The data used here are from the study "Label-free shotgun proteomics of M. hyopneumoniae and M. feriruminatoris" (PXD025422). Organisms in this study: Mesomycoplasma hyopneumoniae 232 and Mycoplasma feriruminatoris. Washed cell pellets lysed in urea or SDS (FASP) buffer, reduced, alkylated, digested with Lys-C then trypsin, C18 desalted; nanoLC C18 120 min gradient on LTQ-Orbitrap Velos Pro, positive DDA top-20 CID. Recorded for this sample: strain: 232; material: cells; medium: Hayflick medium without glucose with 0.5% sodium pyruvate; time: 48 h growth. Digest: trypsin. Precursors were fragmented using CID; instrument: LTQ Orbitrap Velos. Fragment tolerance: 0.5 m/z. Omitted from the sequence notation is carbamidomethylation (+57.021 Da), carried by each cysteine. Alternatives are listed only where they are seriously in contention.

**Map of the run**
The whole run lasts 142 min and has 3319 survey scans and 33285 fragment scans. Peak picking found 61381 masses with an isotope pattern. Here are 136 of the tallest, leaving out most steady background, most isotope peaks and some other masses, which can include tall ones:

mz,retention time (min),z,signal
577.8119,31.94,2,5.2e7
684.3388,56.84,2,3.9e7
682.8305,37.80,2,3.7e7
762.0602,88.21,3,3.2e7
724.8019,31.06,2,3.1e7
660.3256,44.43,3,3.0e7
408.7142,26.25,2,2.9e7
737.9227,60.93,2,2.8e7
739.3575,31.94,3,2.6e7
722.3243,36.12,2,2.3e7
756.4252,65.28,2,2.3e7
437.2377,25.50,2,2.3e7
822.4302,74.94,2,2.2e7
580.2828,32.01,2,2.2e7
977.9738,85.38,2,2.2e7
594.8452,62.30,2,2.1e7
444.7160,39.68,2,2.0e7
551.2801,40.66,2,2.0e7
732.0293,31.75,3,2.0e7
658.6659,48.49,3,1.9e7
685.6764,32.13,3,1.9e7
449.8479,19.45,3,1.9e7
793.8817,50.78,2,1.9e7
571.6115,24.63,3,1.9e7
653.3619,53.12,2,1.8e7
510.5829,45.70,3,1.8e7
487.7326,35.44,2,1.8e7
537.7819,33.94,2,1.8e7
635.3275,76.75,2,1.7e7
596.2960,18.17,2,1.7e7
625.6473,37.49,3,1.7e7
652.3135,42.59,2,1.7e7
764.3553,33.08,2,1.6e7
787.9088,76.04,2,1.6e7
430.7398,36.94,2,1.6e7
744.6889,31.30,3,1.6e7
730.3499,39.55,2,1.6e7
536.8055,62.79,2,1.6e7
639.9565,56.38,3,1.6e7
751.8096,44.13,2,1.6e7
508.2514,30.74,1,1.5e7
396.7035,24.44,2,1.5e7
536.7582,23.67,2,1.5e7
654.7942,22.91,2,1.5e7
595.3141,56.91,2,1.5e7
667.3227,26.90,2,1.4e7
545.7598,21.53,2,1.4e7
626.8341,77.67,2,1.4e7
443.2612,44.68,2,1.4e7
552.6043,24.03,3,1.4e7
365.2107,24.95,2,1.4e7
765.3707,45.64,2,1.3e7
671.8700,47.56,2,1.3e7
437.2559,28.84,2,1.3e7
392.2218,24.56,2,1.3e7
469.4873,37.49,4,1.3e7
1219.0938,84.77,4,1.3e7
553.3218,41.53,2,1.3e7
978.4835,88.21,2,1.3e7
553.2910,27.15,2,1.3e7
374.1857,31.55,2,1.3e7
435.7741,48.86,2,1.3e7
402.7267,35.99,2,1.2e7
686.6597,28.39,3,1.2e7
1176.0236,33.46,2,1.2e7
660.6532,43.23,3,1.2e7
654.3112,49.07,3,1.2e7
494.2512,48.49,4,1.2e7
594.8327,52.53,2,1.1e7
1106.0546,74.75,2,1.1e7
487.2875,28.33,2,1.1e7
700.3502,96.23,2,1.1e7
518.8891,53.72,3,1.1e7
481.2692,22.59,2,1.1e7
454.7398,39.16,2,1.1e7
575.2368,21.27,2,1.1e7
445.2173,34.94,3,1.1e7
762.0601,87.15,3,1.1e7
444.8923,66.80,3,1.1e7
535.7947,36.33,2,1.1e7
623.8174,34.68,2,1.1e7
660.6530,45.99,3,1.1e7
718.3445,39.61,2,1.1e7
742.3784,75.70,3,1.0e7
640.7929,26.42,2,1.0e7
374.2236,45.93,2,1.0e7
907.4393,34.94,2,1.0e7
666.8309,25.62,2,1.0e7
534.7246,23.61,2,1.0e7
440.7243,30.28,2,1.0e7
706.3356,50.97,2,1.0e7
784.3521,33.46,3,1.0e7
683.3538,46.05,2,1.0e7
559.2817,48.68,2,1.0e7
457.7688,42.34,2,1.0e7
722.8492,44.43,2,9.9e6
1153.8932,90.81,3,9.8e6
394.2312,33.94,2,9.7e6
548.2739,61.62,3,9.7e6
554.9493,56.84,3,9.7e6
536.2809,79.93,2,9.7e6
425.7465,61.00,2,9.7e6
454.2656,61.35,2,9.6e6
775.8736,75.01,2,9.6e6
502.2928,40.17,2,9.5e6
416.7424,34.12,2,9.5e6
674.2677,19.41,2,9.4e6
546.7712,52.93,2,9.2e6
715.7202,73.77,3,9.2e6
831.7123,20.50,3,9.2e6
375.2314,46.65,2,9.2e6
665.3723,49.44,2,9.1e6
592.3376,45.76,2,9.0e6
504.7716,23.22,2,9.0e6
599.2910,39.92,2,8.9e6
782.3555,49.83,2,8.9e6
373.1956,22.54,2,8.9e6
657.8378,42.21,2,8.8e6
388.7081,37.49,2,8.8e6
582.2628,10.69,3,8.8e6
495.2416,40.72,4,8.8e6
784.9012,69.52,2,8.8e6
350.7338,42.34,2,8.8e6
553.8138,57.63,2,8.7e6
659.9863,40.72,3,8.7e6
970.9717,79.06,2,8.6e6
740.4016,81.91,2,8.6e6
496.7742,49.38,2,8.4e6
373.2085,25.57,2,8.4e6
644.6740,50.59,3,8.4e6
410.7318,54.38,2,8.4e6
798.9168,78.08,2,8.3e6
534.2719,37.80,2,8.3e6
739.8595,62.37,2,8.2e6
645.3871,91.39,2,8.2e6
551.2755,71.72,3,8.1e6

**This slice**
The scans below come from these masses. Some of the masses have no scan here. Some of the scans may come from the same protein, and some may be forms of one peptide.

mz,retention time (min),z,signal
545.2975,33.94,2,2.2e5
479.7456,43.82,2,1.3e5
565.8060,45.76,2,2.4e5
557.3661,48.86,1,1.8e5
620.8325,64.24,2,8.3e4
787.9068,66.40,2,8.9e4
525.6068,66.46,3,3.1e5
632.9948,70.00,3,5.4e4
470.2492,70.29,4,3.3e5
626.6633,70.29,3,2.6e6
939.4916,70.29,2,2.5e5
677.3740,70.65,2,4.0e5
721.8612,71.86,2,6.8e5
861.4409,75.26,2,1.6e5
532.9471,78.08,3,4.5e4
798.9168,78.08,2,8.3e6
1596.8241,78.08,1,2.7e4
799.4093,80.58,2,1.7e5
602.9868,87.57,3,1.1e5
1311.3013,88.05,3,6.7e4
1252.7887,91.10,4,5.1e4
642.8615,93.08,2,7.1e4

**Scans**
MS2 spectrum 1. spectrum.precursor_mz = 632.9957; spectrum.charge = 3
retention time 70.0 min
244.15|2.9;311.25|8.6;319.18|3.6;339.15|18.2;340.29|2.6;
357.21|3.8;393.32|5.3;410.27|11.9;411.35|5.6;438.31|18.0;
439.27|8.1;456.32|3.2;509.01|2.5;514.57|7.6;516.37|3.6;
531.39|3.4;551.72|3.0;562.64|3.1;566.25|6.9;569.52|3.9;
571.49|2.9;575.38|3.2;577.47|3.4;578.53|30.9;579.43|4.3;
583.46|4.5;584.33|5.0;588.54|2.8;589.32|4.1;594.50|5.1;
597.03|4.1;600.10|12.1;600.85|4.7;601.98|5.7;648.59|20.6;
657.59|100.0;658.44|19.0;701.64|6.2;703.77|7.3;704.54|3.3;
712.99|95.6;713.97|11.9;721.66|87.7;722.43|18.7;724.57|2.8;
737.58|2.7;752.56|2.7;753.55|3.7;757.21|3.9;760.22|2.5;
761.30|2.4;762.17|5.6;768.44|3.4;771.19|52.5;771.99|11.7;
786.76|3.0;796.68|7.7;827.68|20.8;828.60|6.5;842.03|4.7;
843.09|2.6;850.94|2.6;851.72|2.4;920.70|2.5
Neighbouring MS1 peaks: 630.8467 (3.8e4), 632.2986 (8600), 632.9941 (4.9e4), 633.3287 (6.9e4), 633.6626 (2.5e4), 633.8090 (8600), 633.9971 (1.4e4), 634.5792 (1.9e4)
Proposed sequence: ENLVQGTPTSLFYKN(deam)GK
Confidence: 0.85
Other candidates: none in contention
Peaks accounted for: {"y3": 319.18, "y10²⁺": 578.53, "y12²⁺": 657.59, "y13²⁺": 721.66, "y14²⁺": 771.19, "y15²⁺": 827.68, "b2": 244.15, "b3": 357.21, "b4": 456.32, "b5": 584.33, "y12-H2O²⁺": 648.59, "b3-H2O": 339.15, "b4-H2O": 438.31}

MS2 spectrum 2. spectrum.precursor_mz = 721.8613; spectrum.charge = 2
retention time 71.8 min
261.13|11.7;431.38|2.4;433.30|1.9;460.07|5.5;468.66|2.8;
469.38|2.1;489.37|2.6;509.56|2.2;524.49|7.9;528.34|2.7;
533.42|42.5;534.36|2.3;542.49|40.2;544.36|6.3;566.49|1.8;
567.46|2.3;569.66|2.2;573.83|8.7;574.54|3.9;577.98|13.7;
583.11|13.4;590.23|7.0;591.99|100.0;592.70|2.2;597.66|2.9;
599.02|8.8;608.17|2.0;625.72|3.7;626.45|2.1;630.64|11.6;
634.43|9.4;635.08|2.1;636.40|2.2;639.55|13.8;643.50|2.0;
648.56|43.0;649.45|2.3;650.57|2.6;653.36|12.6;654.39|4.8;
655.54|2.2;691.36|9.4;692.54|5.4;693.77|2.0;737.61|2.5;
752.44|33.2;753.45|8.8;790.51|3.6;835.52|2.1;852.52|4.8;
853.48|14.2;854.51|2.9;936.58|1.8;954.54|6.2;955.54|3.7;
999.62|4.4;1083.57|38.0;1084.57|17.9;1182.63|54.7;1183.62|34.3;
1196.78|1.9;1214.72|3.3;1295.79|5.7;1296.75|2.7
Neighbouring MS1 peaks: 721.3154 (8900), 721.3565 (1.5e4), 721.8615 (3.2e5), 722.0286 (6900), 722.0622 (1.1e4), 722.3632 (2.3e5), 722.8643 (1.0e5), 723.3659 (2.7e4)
Proposed sequence: RFEGYVTTEVLE
Confidence: 0.99
Other candidates: none in contention
Peaks accounted for: {"y2": 261.13, "y4": 489.37, "y5": 590.23, "y6": 691.36, "y7": 790.51, "b3": 433.30, "b5": 653.36, "b6": 752.44, "b7": 853.48, "b8": 954.54, "b9": 1083.57, "b9²⁺": 542.49, "b10": 1182.63, "b10²⁺": 591.99, "b11": 1295.79, "b11²⁺": 648.56, "b5-NH3": 636.40, "b7-H2O": 835.52, "b8-H2O": 936.58, "b9-H2O²⁺": 533.42, "b11-H2O²⁺": 639.55, "b5 isotope": 654.39, "y6 isotope": 692.54, "b6 isotope": 753.45, "b7 isotope": 854.51, "b8 isotope": 955.54, "b9 isotope": 1084.57, "b10 isotope": 1183.62, "b11 isotope": 1296.75}

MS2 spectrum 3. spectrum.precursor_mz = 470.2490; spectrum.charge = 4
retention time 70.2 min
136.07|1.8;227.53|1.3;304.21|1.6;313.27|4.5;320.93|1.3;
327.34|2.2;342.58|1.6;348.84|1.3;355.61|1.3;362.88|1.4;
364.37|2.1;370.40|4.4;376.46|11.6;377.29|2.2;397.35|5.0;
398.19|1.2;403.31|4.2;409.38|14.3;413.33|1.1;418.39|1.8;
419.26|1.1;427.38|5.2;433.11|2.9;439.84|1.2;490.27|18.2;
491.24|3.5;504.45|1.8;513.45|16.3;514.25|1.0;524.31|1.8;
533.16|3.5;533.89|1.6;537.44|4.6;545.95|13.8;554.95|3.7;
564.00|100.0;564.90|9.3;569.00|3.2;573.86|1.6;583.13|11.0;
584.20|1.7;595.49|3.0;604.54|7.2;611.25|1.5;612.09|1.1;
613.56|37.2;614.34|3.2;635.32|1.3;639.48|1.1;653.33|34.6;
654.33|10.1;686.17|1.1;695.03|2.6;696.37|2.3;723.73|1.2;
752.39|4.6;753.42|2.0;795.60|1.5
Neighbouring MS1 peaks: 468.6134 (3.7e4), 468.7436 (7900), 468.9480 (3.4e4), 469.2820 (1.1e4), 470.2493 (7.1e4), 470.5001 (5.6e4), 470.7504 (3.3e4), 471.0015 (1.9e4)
Relative to scan 2, this peptide measures about 435.26 Da heavier. Recurring here: that scan's b3, b5 and b6. Shifted by that mass: that scan's y2 to 696.37 (y6 here).
Proposed sequence: RFEGYVTTEVLEGHLK
Confidence: 0.99
Other candidates: none in contention
Peaks accounted for: {"y3": 397.35, "y6": 696.37, "y9²⁺": 513.45, "y10²⁺": 564.00, "y10³⁺": 376.46, "y11²⁺": 613.56, "y11³⁺": 409.38, "y12²⁺": 695.03, "b3": 433.11, "b4": 490.27, "b5": 653.33, "b5²⁺": 327.34, "b6": 752.39, "b7²⁺": 427.38, "y10-H2O²⁺": 554.95, "y11-H2O²⁺": 604.54, "y3 isotope": 398.19, "b4 isotope": 491.24, "b5 isotope": 654.33, "b6 isotope": 753.42}

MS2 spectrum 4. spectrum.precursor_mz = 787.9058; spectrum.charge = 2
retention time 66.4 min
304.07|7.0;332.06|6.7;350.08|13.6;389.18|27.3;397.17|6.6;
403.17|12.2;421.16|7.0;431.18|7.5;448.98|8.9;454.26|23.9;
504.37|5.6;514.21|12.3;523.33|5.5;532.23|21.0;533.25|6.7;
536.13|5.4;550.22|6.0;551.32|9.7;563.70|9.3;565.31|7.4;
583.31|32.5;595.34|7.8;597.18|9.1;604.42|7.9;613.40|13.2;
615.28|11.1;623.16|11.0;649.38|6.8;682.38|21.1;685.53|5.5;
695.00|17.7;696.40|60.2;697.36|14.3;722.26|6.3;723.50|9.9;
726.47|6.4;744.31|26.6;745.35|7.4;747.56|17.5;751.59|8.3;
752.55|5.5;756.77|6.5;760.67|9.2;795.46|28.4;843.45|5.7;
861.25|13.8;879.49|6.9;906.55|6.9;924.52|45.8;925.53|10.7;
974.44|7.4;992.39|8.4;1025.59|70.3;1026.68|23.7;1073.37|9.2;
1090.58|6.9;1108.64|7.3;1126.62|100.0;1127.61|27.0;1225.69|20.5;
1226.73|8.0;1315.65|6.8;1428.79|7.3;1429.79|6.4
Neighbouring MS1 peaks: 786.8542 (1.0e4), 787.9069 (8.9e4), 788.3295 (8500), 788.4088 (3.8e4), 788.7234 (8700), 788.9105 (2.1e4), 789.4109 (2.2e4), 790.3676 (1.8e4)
Relative to scan 3, this peptide measures about 303.17 Da lighter. Shared peaks include that scan's y3, y6, y11²⁺ and y12²⁺. Shifted by that mass: scan 3's b5 to 350.08 (b3 here).
Proposed sequence: EGYVTTEVLEGHLK
Confidence: 0.99
Other candidates: none in contention
Peaks accounted for: {"y3": 397.17, "y4": 454.26, "y5": 583.31, "y6": 696.40, "y7": 795.46, "y8": 924.52, "y9": 1025.59, "y10": 1126.62, "y11": 1225.69, "y11²⁺": 613.40, "y12²⁺": 695.00, "y13²⁺": 723.50, "b3": 350.08, "b5": 550.22, "b8": 879.49, "b9": 992.39, "b12": 1315.65, "y5-H2O": 565.31, "y8-H2O": 906.55, "y9-H2O²⁺": 504.37, "y10-H2O": 1108.64, "y11-H2O²⁺": 604.42, "b3-H2O": 332.06, "b4-H2O": 431.18, "b5-H2O": 532.23, "b9-H2O": 974.44, "a4": 421.16, "y6 isotope": 697.36, "y8 isotope": 925.53, "y9 isotope": 1026.68, "y10 isotope": 1127.61, "y11 isotope": 1226.73}

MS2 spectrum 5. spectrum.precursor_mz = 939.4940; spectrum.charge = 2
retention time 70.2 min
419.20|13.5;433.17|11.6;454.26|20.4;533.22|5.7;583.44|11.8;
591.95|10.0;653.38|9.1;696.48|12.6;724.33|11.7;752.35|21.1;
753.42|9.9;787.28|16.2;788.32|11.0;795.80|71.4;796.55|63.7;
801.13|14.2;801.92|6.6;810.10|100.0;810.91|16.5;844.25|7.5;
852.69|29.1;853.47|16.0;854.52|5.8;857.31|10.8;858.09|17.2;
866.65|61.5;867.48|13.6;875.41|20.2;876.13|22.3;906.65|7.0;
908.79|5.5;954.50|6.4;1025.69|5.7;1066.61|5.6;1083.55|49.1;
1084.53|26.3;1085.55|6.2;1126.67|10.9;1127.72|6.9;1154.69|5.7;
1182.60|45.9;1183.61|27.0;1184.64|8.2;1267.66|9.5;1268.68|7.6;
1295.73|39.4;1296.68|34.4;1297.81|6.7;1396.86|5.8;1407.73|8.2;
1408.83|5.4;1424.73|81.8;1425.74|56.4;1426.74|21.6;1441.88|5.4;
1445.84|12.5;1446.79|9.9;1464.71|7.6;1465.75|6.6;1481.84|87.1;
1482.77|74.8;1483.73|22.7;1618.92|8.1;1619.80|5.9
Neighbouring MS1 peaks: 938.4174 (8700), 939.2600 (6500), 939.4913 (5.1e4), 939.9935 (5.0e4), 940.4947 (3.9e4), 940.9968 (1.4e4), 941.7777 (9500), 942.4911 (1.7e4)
The same neutral mass as scan 3, in a different charge state and at about the same time. Recurring here: scan 3's b3, b5, b6 and y6.
Proposed sequence: RFEGYVTTEVLEGHLK
Confidence: 0.99
Other candidates: none in contention
Peaks accounted for: {"y4": 454.26, "y5": 583.44, "y6": 696.48, "y9": 1025.69, "y10": 1126.67, "y13": 1445.84, "b3": 433.17, "b5": 653.38, "b6": 752.35, "b7": 853.47, "b8": 954.50, "b9": 1083.55, "b10": 1182.60, "b10²⁺": 591.95, "b11": 1295.73, "b12": 1424.73, "b13": 1481.84, "b14": 1618.92, "b14²⁺": 810.10, "b15²⁺": 866.65, "y8-H2O": 906.65, "y15-H2O²⁺": 852.69, "b9-NH3": 1066.61, "b12-NH3": 1407.73, "b13-NH3": 1464.71, "a6": 724.33, "a10": 1154.69, "a11": 1267.66, "a12": 1396.86, "b6 isotope": 753.42, "b7 isotope": 854.52, "b9 isotope": 1084.53, "y10 isotope": 1127.72, "b10 isotope": 1183.61, "b11 isotope": 1296.68, "b12-NH3 isotope": 1408.83, "b12 isotope": 1425.74, "y13 isotope": 1446.79, "b13-NH3 isotope": 1465.75, "b13 isotope": 1482.77, "b14 isotope": 1619.80}

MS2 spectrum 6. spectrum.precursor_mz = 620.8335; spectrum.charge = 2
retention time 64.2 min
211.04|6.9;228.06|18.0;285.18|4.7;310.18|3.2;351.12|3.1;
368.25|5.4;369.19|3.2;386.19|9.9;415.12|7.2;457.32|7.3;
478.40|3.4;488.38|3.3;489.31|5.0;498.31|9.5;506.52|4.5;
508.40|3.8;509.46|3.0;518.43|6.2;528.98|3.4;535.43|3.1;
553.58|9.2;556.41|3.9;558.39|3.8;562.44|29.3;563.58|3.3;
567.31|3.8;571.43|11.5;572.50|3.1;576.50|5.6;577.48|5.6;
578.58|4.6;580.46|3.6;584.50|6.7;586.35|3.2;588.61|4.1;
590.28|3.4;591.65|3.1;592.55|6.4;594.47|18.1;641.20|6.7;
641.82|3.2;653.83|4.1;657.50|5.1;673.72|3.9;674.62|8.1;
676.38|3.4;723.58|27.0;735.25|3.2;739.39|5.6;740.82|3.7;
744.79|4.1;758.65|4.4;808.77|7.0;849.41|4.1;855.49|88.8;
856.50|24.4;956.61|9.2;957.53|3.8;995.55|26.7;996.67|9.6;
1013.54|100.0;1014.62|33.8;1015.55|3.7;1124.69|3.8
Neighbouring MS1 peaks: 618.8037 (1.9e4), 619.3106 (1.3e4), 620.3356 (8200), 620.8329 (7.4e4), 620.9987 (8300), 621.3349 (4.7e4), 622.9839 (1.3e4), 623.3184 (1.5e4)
Proposed sequence: VQGTPTSLFYK
Confidence: 0.99
Other candidates: none in contention
Peaks accounted for: {"y2": 310.18, "y3": 457.32, "y5": 657.50, "y7": 855.49, "y8": 956.61, "y9": 1013.54, "y10²⁺": 571.43, "b2": 228.06, "b3": 285.18, "b4": 386.19, "b6": 584.50, "y9-H2O": 995.55, "y9-H2O²⁺": 498.31, "y10-H2O²⁺": 562.44, "b2-NH3": 211.04, "b4-H2O": 368.25, "b6-NH3": 567.31, "y7 isotope": 856.50, "y8 isotope": 957.53, "y9-H2O isotope": 996.67, "y9 isotope": 1014.62}

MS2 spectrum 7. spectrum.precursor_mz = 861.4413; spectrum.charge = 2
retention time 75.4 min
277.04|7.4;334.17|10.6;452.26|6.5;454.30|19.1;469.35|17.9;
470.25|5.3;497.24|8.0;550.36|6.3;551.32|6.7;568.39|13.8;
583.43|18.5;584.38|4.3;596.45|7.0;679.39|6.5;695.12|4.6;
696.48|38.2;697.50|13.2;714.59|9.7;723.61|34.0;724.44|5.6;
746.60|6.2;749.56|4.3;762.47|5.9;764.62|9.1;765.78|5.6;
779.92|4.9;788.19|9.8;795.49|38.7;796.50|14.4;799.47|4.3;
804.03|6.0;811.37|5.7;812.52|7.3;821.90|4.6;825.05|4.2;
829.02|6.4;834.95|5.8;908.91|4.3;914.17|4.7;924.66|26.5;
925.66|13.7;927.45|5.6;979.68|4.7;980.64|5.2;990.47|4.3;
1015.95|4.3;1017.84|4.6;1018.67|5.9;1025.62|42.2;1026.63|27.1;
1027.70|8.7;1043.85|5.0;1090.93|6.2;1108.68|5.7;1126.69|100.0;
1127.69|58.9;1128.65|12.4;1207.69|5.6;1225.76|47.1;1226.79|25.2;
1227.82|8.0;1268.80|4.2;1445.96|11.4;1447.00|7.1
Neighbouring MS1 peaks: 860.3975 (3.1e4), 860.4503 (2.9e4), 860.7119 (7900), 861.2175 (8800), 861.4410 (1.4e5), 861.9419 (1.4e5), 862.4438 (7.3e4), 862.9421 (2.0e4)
Against scan 4, this peptide measures about 147.07 Da heavier. Recurring here: that scan's y6, y7, y8, y9, y10, y11, y12²⁺ and y13²⁺. Shifted by that mass: that scan's b3 to 497.24 (b4 here).
Proposed sequence: FEGYVTTEVLEGHLK
Confidence: 0.99
Other candidates: none in contention
Peaks accounted for: {"y4": 454.30, "y5": 583.43, "y6": 696.48, "y7": 795.49, "y8": 924.66, "y9": 1025.62, "y10": 1126.69, "y11": 1225.76, "y12²⁺": 695.12, "y13": 1445.96, "y13²⁺": 723.61, "y14²⁺": 788.19, "b3": 334.17, "b4": 497.24, "b5": 596.45, "b8": 927.45, "b11": 1268.80, "y10-H2O": 1108.68, "y11-H2O": 1207.69, "y13-H2O²⁺": 714.59, "b6-H2O": 679.39, "a4": 469.35, "a5": 568.39, "y5 isotope": 584.38, "y7 isotope": 796.50, "y8 isotope": 925.66, "y10 isotope": 1127.69, "y11 isotope": 1226.79, "y13 isotope": 1447.00}

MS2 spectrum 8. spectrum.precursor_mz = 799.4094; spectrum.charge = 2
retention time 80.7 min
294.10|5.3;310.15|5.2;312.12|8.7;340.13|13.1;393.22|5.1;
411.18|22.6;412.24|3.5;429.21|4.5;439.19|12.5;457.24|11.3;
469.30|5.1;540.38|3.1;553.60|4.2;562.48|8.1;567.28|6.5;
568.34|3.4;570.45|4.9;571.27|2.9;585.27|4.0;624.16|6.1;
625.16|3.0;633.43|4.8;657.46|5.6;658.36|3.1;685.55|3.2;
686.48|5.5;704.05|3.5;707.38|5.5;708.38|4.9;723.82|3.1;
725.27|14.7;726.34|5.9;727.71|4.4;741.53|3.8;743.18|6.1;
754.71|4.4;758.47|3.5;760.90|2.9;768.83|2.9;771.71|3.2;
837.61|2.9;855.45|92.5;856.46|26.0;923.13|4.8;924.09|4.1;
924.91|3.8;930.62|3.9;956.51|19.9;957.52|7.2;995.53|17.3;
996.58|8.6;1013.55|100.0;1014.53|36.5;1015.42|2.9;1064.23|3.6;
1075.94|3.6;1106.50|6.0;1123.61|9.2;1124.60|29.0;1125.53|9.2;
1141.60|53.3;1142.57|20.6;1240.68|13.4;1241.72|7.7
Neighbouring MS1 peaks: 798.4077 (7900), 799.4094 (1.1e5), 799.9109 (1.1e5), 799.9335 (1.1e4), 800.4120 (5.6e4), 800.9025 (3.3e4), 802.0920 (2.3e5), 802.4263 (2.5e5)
Compared with scan 6, the neutral mass is about 357.15 Da heavier. The peaks in common include scan 6's y2, y5, y7, y8 and y9. Moved by the same mass: that scan's b2 to 585.27 (b5 here).
Proposed sequence: EN(deam)LVQGTPTSLFYK
Confidence: 0.75
Other candidates: ENLVQ(deam)GTPTSLFYK, probability 0.15
The fragments leave the site open.
Peaks accounted for (top candidate): {"y2": 310.15, "y4": 570.45, "y5": 657.46, "y6": 758.47, "y7": 855.45, "y8": 956.51, "y9": 1013.55, "y10": 1141.60, "y11": 1240.68, "b5": 585.27, "y9-H2O": 995.53, "y10-H2O²⁺": 562.48, "b3-H2O": 340.13, "b4-H2O": 439.19, "b5-H2O": 567.28, "b7-H2O": 725.27, "a4": 429.21, "b4 or y3": 457.24, "b11-H2O or y10-H2O": 1123.61, "b11-NH3 or y10-NH3": 1124.60, "y5 isotope": 658.36, "y7 isotope": 856.46, "y8 isotope": 957.52, "y9-H2O isotope": 996.58, "y9 isotope": 1014.53, "y10 isotope": 1142.57, "y11 isotope": 1241.72}

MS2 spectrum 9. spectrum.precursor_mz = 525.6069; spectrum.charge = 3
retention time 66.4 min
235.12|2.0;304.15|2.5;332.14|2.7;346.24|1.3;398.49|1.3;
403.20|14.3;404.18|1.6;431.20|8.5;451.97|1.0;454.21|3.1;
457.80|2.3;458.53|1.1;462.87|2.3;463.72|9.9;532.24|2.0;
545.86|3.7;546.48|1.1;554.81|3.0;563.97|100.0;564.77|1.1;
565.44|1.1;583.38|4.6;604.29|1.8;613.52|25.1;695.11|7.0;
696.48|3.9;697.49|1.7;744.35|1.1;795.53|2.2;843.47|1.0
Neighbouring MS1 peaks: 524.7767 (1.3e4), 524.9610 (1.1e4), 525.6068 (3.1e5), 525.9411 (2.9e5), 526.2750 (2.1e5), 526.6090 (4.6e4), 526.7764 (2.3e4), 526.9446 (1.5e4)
Same neutral mass as scan 4, at another charge and at about the same time. Shared peaks include scan 4's y5, y6, y7, y11²⁺ and y12²⁺.
Proposed sequence: EGYVTTEVLEGHLK
Confidence: 0.99
Other candidates: none in contention
Peaks accounted for: {"y5": 583.38, "y6": 696.48, "y7": 795.53, "y8²⁺": 462.87, "y10²⁺": 563.97, "y11²⁺": 613.52, "y12²⁺": 695.11, "y12³⁺": 463.72, "y10-H2O²⁺": 554.81, "b3-H2O": 332.14, "b5-H2O": 532.24, "b4-H2O or b8-H2O²⁺": 431.20, "y6 isotope": 697.49}

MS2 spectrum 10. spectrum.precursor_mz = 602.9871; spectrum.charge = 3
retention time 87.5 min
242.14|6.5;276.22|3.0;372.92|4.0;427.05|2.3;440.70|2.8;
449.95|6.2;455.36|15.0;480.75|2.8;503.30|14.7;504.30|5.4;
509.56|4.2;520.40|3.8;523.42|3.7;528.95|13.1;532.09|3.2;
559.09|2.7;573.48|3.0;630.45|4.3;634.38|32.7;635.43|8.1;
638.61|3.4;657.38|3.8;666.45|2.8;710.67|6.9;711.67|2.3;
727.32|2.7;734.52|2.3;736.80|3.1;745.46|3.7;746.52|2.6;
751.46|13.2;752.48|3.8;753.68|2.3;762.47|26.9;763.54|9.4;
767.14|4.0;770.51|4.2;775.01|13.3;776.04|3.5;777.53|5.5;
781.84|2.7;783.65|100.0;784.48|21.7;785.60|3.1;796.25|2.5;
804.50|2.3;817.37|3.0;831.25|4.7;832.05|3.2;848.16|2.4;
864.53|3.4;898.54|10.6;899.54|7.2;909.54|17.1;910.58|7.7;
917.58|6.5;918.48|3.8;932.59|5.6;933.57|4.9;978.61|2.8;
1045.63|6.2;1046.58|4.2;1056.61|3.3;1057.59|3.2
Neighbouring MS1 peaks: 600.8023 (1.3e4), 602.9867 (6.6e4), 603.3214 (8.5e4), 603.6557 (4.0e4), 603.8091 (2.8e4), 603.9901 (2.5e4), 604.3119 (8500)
Proposed sequence: IKPPDSLFFQMDQIK
Confidence: 0.99
Other candidates: none in contention
Peaks accounted for: {"y4": 503.30, "y5": 634.38, "y6": 762.47, "y7": 909.54, "y7²⁺": 455.36, "y8": 1056.61, "y8²⁺": 528.95, "y13²⁺": 783.65, "b7": 751.46, "b8": 898.54, "b9": 1045.63, "y4 isotope": 504.30, "y5 isotope": 635.43, "b7 isotope": 752.48, "y6 isotope": 763.54, "b8 isotope": 899.54, "y7 isotope": 910.58, "b9 isotope": 1046.58}

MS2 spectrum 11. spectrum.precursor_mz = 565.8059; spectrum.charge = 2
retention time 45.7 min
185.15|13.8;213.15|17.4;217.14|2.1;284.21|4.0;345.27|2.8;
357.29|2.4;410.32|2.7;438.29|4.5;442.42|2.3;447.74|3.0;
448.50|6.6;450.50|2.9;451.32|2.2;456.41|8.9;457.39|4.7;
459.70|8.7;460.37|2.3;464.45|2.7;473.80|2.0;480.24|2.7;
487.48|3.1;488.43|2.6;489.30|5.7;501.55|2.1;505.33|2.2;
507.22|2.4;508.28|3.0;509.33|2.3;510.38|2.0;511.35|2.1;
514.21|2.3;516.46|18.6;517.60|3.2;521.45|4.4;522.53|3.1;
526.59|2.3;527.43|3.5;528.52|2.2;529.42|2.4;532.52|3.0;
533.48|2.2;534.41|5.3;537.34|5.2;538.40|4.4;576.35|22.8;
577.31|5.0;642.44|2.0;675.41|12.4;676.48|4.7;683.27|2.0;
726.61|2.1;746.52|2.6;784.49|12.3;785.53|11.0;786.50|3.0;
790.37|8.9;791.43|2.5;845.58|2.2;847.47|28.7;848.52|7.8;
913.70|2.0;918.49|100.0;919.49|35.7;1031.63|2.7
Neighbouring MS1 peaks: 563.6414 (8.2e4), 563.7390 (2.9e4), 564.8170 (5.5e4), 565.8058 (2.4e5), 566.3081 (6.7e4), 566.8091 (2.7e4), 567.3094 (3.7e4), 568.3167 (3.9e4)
Proposed sequence: VLAGDVSDNIK
Confidence: 0.99
Other candidates: none in contention
Peaks accounted for: {"y4": 489.30, "y5": 576.35, "y6": 675.41, "y7": 790.37, "y8": 847.47, "y9": 918.49, "y9²⁺": 459.70, "y10": 1031.63, "y10²⁺": 516.46, "b2": 213.15, "b3": 284.21, "b5": 456.41, "b7": 642.44, "y3-NH3": 357.29, "b5-H2O": 438.29, "b6-H2O": 537.34, "a2": 185.15, "y5 isotope": 577.31, "y6 isotope": 676.48, "y7 isotope": 791.43, "y8 isotope": 848.52, "y9 isotope": 919.49}

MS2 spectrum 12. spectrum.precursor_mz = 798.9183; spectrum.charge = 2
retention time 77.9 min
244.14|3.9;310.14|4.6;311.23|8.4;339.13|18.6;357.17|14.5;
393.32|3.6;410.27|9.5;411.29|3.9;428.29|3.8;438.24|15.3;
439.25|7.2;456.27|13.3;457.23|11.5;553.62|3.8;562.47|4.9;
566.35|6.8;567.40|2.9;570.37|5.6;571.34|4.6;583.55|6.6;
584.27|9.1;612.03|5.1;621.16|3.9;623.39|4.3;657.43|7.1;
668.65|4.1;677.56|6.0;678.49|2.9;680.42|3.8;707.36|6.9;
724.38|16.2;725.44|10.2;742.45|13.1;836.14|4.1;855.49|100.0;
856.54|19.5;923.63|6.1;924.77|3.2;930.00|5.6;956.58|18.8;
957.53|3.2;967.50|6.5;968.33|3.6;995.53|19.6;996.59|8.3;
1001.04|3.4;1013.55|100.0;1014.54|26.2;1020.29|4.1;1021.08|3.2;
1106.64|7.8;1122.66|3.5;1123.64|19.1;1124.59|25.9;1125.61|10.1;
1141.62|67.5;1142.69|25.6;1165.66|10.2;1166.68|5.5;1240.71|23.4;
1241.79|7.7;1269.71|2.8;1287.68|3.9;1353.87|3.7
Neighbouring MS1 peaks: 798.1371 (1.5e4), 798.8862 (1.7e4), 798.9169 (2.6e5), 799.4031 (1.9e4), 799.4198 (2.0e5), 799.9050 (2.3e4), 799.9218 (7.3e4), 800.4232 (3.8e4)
Compared with scan 6, the neutral mass is about 356.17 Da heavier. The peaks in common include scan 6's y2, y3, y5, y7, y8 and y9. Shifted by that mass: scan 6's b2 to 584.27 (b5 here), b4 to 742.45 (b7 here).
Proposed sequence: ENLVQGTPTSLFYK
Confidence: 0.99
Other candidates: none in contention
Peaks accounted for: {"y2": 310.14, "y3": 457.23, "y4": 570.37, "y5": 657.43, "y7": 855.49, "y8": 956.58, "y9": 1013.55, "y10": 1141.62, "y11": 1240.71, "y12": 1353.87, "y12²⁺": 677.56, "b2": 244.14, "b3": 357.17, "b4": 456.27, "b5": 584.27, "b7": 742.45, "b12": 1287.68, "y9-H2O": 995.53, "y10-NH3": 1124.59, "b3-H2O": 339.13, "b4-H2O": 438.24, "b5-H2O": 566.35, "b6-H2O": 623.39, "b7-H2O": 724.38, "b11-H2O": 1122.66, "b12-H2O": 1269.71, "y10-H2O or b11-NH3": 1123.64, "y7 isotope": 856.54, "y8 isotope": 957.53, "y9-H2O isotope": 996.59, "y9 isotope": 1014.54, "y10-NH3 isotope": 1125.61, "y10 isotope": 1142.69, "y11 isotope": 1241.79}

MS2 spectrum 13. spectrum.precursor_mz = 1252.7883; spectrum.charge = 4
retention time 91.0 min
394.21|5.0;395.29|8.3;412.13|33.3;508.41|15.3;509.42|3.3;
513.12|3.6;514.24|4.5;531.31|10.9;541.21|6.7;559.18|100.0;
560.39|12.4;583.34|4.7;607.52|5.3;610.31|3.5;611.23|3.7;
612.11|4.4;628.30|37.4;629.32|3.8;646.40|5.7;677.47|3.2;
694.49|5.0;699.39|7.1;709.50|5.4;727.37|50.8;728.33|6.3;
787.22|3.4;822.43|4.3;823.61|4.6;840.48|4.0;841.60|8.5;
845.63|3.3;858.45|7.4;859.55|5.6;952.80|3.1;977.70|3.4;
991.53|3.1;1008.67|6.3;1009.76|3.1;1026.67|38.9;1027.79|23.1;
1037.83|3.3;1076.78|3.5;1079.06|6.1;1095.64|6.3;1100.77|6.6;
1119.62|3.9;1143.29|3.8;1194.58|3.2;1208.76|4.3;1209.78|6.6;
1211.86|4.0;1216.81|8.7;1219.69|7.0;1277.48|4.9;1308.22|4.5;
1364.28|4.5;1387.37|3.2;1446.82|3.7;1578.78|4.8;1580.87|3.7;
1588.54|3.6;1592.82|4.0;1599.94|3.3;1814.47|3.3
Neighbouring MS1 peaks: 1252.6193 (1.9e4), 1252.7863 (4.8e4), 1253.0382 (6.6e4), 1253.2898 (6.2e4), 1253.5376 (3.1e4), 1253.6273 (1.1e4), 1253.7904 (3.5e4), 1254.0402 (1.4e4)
Proposed sequence: unidentified

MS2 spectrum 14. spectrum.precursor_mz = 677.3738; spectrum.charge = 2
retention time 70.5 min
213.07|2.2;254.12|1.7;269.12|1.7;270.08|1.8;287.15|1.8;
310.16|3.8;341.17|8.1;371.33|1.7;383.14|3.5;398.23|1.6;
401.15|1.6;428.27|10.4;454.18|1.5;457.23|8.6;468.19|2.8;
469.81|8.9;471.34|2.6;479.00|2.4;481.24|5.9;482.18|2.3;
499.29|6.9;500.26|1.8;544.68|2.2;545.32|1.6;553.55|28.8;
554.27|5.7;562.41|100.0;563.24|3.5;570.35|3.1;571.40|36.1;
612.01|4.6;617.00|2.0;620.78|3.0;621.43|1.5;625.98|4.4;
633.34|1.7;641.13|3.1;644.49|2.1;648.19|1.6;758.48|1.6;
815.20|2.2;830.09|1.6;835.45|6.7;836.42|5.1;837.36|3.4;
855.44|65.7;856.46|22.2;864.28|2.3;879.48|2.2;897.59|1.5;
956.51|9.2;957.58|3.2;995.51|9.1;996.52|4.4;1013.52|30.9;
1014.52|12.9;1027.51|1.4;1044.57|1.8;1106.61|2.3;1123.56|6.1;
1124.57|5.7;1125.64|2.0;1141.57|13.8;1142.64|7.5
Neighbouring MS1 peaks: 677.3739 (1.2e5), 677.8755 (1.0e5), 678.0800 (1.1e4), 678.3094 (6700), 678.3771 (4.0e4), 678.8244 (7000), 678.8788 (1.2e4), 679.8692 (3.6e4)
Relative to scan 6, this peptide measures about 113.08 Da heavier. The peaks in common include scan 6's y2, y3, y7, y8, y9 and y10²⁺. Moved by the same mass: scan 6's b2 to 341.17 (b3 here), b3 to 398.23 (b4 here), b4 to 499.29 (b5 here).
Proposed sequence: LVQGTPTSLFYK
Confidence: 0.99
Other candidates: none in contention
Peaks accounted for: {"y2": 310.16, "y3": 457.23, "y4": 570.35, "y7": 855.44, "y7²⁺": 428.27, "y8": 956.51, "y9": 1013.52, "y10": 1141.57, "y10²⁺": 571.40, "y11²⁺": 620.78, "b2": 213.07, "b3": 341.17, "b4": 398.23, "b5": 499.29, "b10": 1044.57, "y8-H2O²⁺": 469.81, "y9-H2O": 995.51, "y10-H2O": 1123.56, "y10-H2O²⁺": 562.41, "b5-H2O": 481.24, "b9-H2O": 879.48, "a5": 471.34, "b5 isotope": 500.26, "y7 isotope": 856.46, "y8 isotope": 957.58, "y9 isotope": 1014.52, "y10 isotope": 1142.64}

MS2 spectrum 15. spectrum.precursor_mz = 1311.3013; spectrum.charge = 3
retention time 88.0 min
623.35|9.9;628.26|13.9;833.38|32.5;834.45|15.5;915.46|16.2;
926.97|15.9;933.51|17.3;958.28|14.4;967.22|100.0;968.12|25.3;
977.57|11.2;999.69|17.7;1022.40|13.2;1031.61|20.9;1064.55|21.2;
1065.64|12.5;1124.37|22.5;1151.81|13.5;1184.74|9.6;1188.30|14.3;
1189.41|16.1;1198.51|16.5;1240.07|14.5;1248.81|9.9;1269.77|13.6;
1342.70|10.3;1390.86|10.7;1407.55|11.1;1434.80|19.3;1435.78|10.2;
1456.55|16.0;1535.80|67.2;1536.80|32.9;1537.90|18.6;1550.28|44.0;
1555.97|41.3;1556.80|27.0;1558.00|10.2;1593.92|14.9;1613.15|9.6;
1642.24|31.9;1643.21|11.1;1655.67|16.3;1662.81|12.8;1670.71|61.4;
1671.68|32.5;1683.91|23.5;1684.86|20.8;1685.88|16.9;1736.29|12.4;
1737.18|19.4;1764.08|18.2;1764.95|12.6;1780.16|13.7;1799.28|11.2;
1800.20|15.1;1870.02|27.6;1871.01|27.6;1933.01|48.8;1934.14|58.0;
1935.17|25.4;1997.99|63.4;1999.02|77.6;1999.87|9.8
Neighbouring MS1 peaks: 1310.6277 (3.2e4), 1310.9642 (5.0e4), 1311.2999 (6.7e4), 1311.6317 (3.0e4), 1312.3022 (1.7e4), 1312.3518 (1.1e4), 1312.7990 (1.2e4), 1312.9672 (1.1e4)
Proposed sequence: unknown

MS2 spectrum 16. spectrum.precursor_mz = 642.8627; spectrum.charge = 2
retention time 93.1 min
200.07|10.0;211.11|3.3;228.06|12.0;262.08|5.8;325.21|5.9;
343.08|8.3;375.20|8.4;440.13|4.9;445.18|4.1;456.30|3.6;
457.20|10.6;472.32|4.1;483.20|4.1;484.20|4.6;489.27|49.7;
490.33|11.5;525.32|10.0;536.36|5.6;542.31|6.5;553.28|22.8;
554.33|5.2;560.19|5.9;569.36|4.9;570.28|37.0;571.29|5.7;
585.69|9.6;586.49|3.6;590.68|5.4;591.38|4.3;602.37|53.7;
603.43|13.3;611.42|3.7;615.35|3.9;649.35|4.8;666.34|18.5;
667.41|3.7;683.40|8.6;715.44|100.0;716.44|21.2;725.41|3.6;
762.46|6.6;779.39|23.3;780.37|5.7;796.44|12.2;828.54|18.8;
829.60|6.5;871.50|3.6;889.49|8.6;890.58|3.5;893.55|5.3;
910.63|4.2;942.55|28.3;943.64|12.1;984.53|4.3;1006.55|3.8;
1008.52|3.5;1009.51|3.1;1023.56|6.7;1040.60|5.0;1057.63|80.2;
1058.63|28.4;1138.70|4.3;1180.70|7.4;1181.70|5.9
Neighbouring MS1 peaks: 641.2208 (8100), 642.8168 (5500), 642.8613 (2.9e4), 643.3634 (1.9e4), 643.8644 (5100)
Proposed sequence: NLDNILLNLDK
Confidence: 0.99
Other candidates: none in contention
Peaks accounted for: {"y2": 262.08, "y3": 375.20, "y4": 489.27, "y5": 602.37, "y6": 715.44, "y7": 828.54, "y8": 942.55, "y9": 1057.63, "y10²⁺": 585.69, "b2": 228.06, "b3": 343.08, "b4": 457.20, "b5": 570.28, "b6": 683.40, "b7": 796.44, "b8": 910.63, "b9": 1023.56, "b10": 1138.70, "y9-NH3": 1040.60, "b2-NH3": 211.11, "b3-H2O": 325.21, "b4-NH3": 440.13, "b5-NH3": 553.28, "b6-NH3": 666.34, "b7-NH3": 779.39, "b8-NH3": 893.55, "b9-NH3": 1006.55, "a2": 200.07, "a5": 542.31, "y4 isotope": 490.33, "b5-NH3 isotope": 554.33, "b5 isotope": 571.29, "y5 isotope": 603.43, "b6-NH3 isotope": 667.41, "y6 isotope": 716.44, "b7-NH3 isotope": 780.37, "y7 isotope": 829.60, "y8 isotope": 943.64, "y9 isotope": 1058.63}

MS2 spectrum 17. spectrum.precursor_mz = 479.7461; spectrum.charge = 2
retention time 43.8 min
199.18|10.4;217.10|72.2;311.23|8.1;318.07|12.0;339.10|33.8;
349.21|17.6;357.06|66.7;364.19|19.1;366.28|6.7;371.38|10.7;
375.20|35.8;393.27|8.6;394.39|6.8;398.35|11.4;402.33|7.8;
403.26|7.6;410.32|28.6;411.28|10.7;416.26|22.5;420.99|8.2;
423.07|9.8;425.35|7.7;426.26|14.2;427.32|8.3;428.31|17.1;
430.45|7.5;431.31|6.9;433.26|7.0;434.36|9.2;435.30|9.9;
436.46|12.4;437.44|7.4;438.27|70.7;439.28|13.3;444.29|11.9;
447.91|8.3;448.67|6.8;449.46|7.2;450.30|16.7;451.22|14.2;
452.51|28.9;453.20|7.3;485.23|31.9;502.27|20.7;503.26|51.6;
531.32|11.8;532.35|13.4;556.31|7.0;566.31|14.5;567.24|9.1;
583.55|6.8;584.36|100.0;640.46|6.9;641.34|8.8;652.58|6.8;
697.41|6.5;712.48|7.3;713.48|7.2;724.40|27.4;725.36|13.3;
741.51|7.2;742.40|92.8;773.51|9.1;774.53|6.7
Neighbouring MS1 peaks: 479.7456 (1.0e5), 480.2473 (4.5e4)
Compared with scan 12, the neutral mass is about 638.34 Da lighter. Recurring here: that scan's b3, b5 and b7. Moved by the same mass: that scan's y7 to 217.10 (y2 here), y8 to 318.07 (y3 here), y9 to 375.20 (y4 here), y10 to 503.26 (y5 here).
Proposed sequence: ENLVQGTPT
Confidence: 0.99
Other candidates: none in contention
Peaks accounted for: {"y2": 217.10, "y3": 318.07, "y4": 375.20, "y5": 503.26, "b3": 357.06, "b5": 584.36, "b6": 641.34, "b7": 742.40, "y7-H2O": 697.41, "b3-H2O": 339.10, "b4-H2O": 438.27, "b5-H2O": 566.31, "b7-H2O": 724.40, "a5": 556.31}

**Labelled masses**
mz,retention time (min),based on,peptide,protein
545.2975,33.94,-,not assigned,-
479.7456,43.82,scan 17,ENLVQGTPT,trxA
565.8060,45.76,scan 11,VLAGDVSDNIK,polA
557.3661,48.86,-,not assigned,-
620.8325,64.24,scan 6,VQGTPTSLFYK,trxA
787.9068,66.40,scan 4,EGYVTTEVLEGHLK,trxA
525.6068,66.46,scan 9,EGYVTTEVLEGHLK,trxA
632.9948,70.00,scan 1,ENLVQGTPTSLFYKN(deam)GK,trxA
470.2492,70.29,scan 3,RFEGYVTTEVLEGHLK,trxA
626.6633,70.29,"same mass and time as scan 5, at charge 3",RFEGYVTTEVLEGHLK,trxA
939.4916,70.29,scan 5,RFEGYVTTEVLEGHLK,trxA
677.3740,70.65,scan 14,LVQGTPTSLFYK,trxA
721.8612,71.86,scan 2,RFEGYVTTEVLE,trxA
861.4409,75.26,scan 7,FEGYVTTEVLEGHLK,trxA
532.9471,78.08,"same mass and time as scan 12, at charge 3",ENLVQGTPTSLFYK,trxA
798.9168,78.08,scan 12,ENLVQGTPTSLFYK,trxA
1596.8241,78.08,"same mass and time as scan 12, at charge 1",ENLVQGTPTSLFYK,trxA
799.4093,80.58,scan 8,EN(deam)LVQGTPTSLFYK (site uncertain),trxA
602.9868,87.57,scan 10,IKPPDSLFFQMDQIK,polA
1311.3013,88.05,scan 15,not assigned,-
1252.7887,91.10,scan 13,not assigned,-
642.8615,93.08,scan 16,NLDNILLNLDK,polA

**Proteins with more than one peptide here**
- Scans 1, 2, 3, 4, 5, 6, 7, 8, 9, 12, 14 and 17: 9 peptides of Thioredoxin (trxA, Q600Q8, Mesomycoplasma hyopneumoniae). These scans cover residues 69-85 and 89-104 of its 110 residues.
- Scans 10, 11 and 16: 3 peptides of 5'-3' exonuclease (polA, Q5ZZV9, Mesomycoplasma hyopneumoniae). These scans cover residues 81-95, 185-195 and 214-224 of its 294 residues.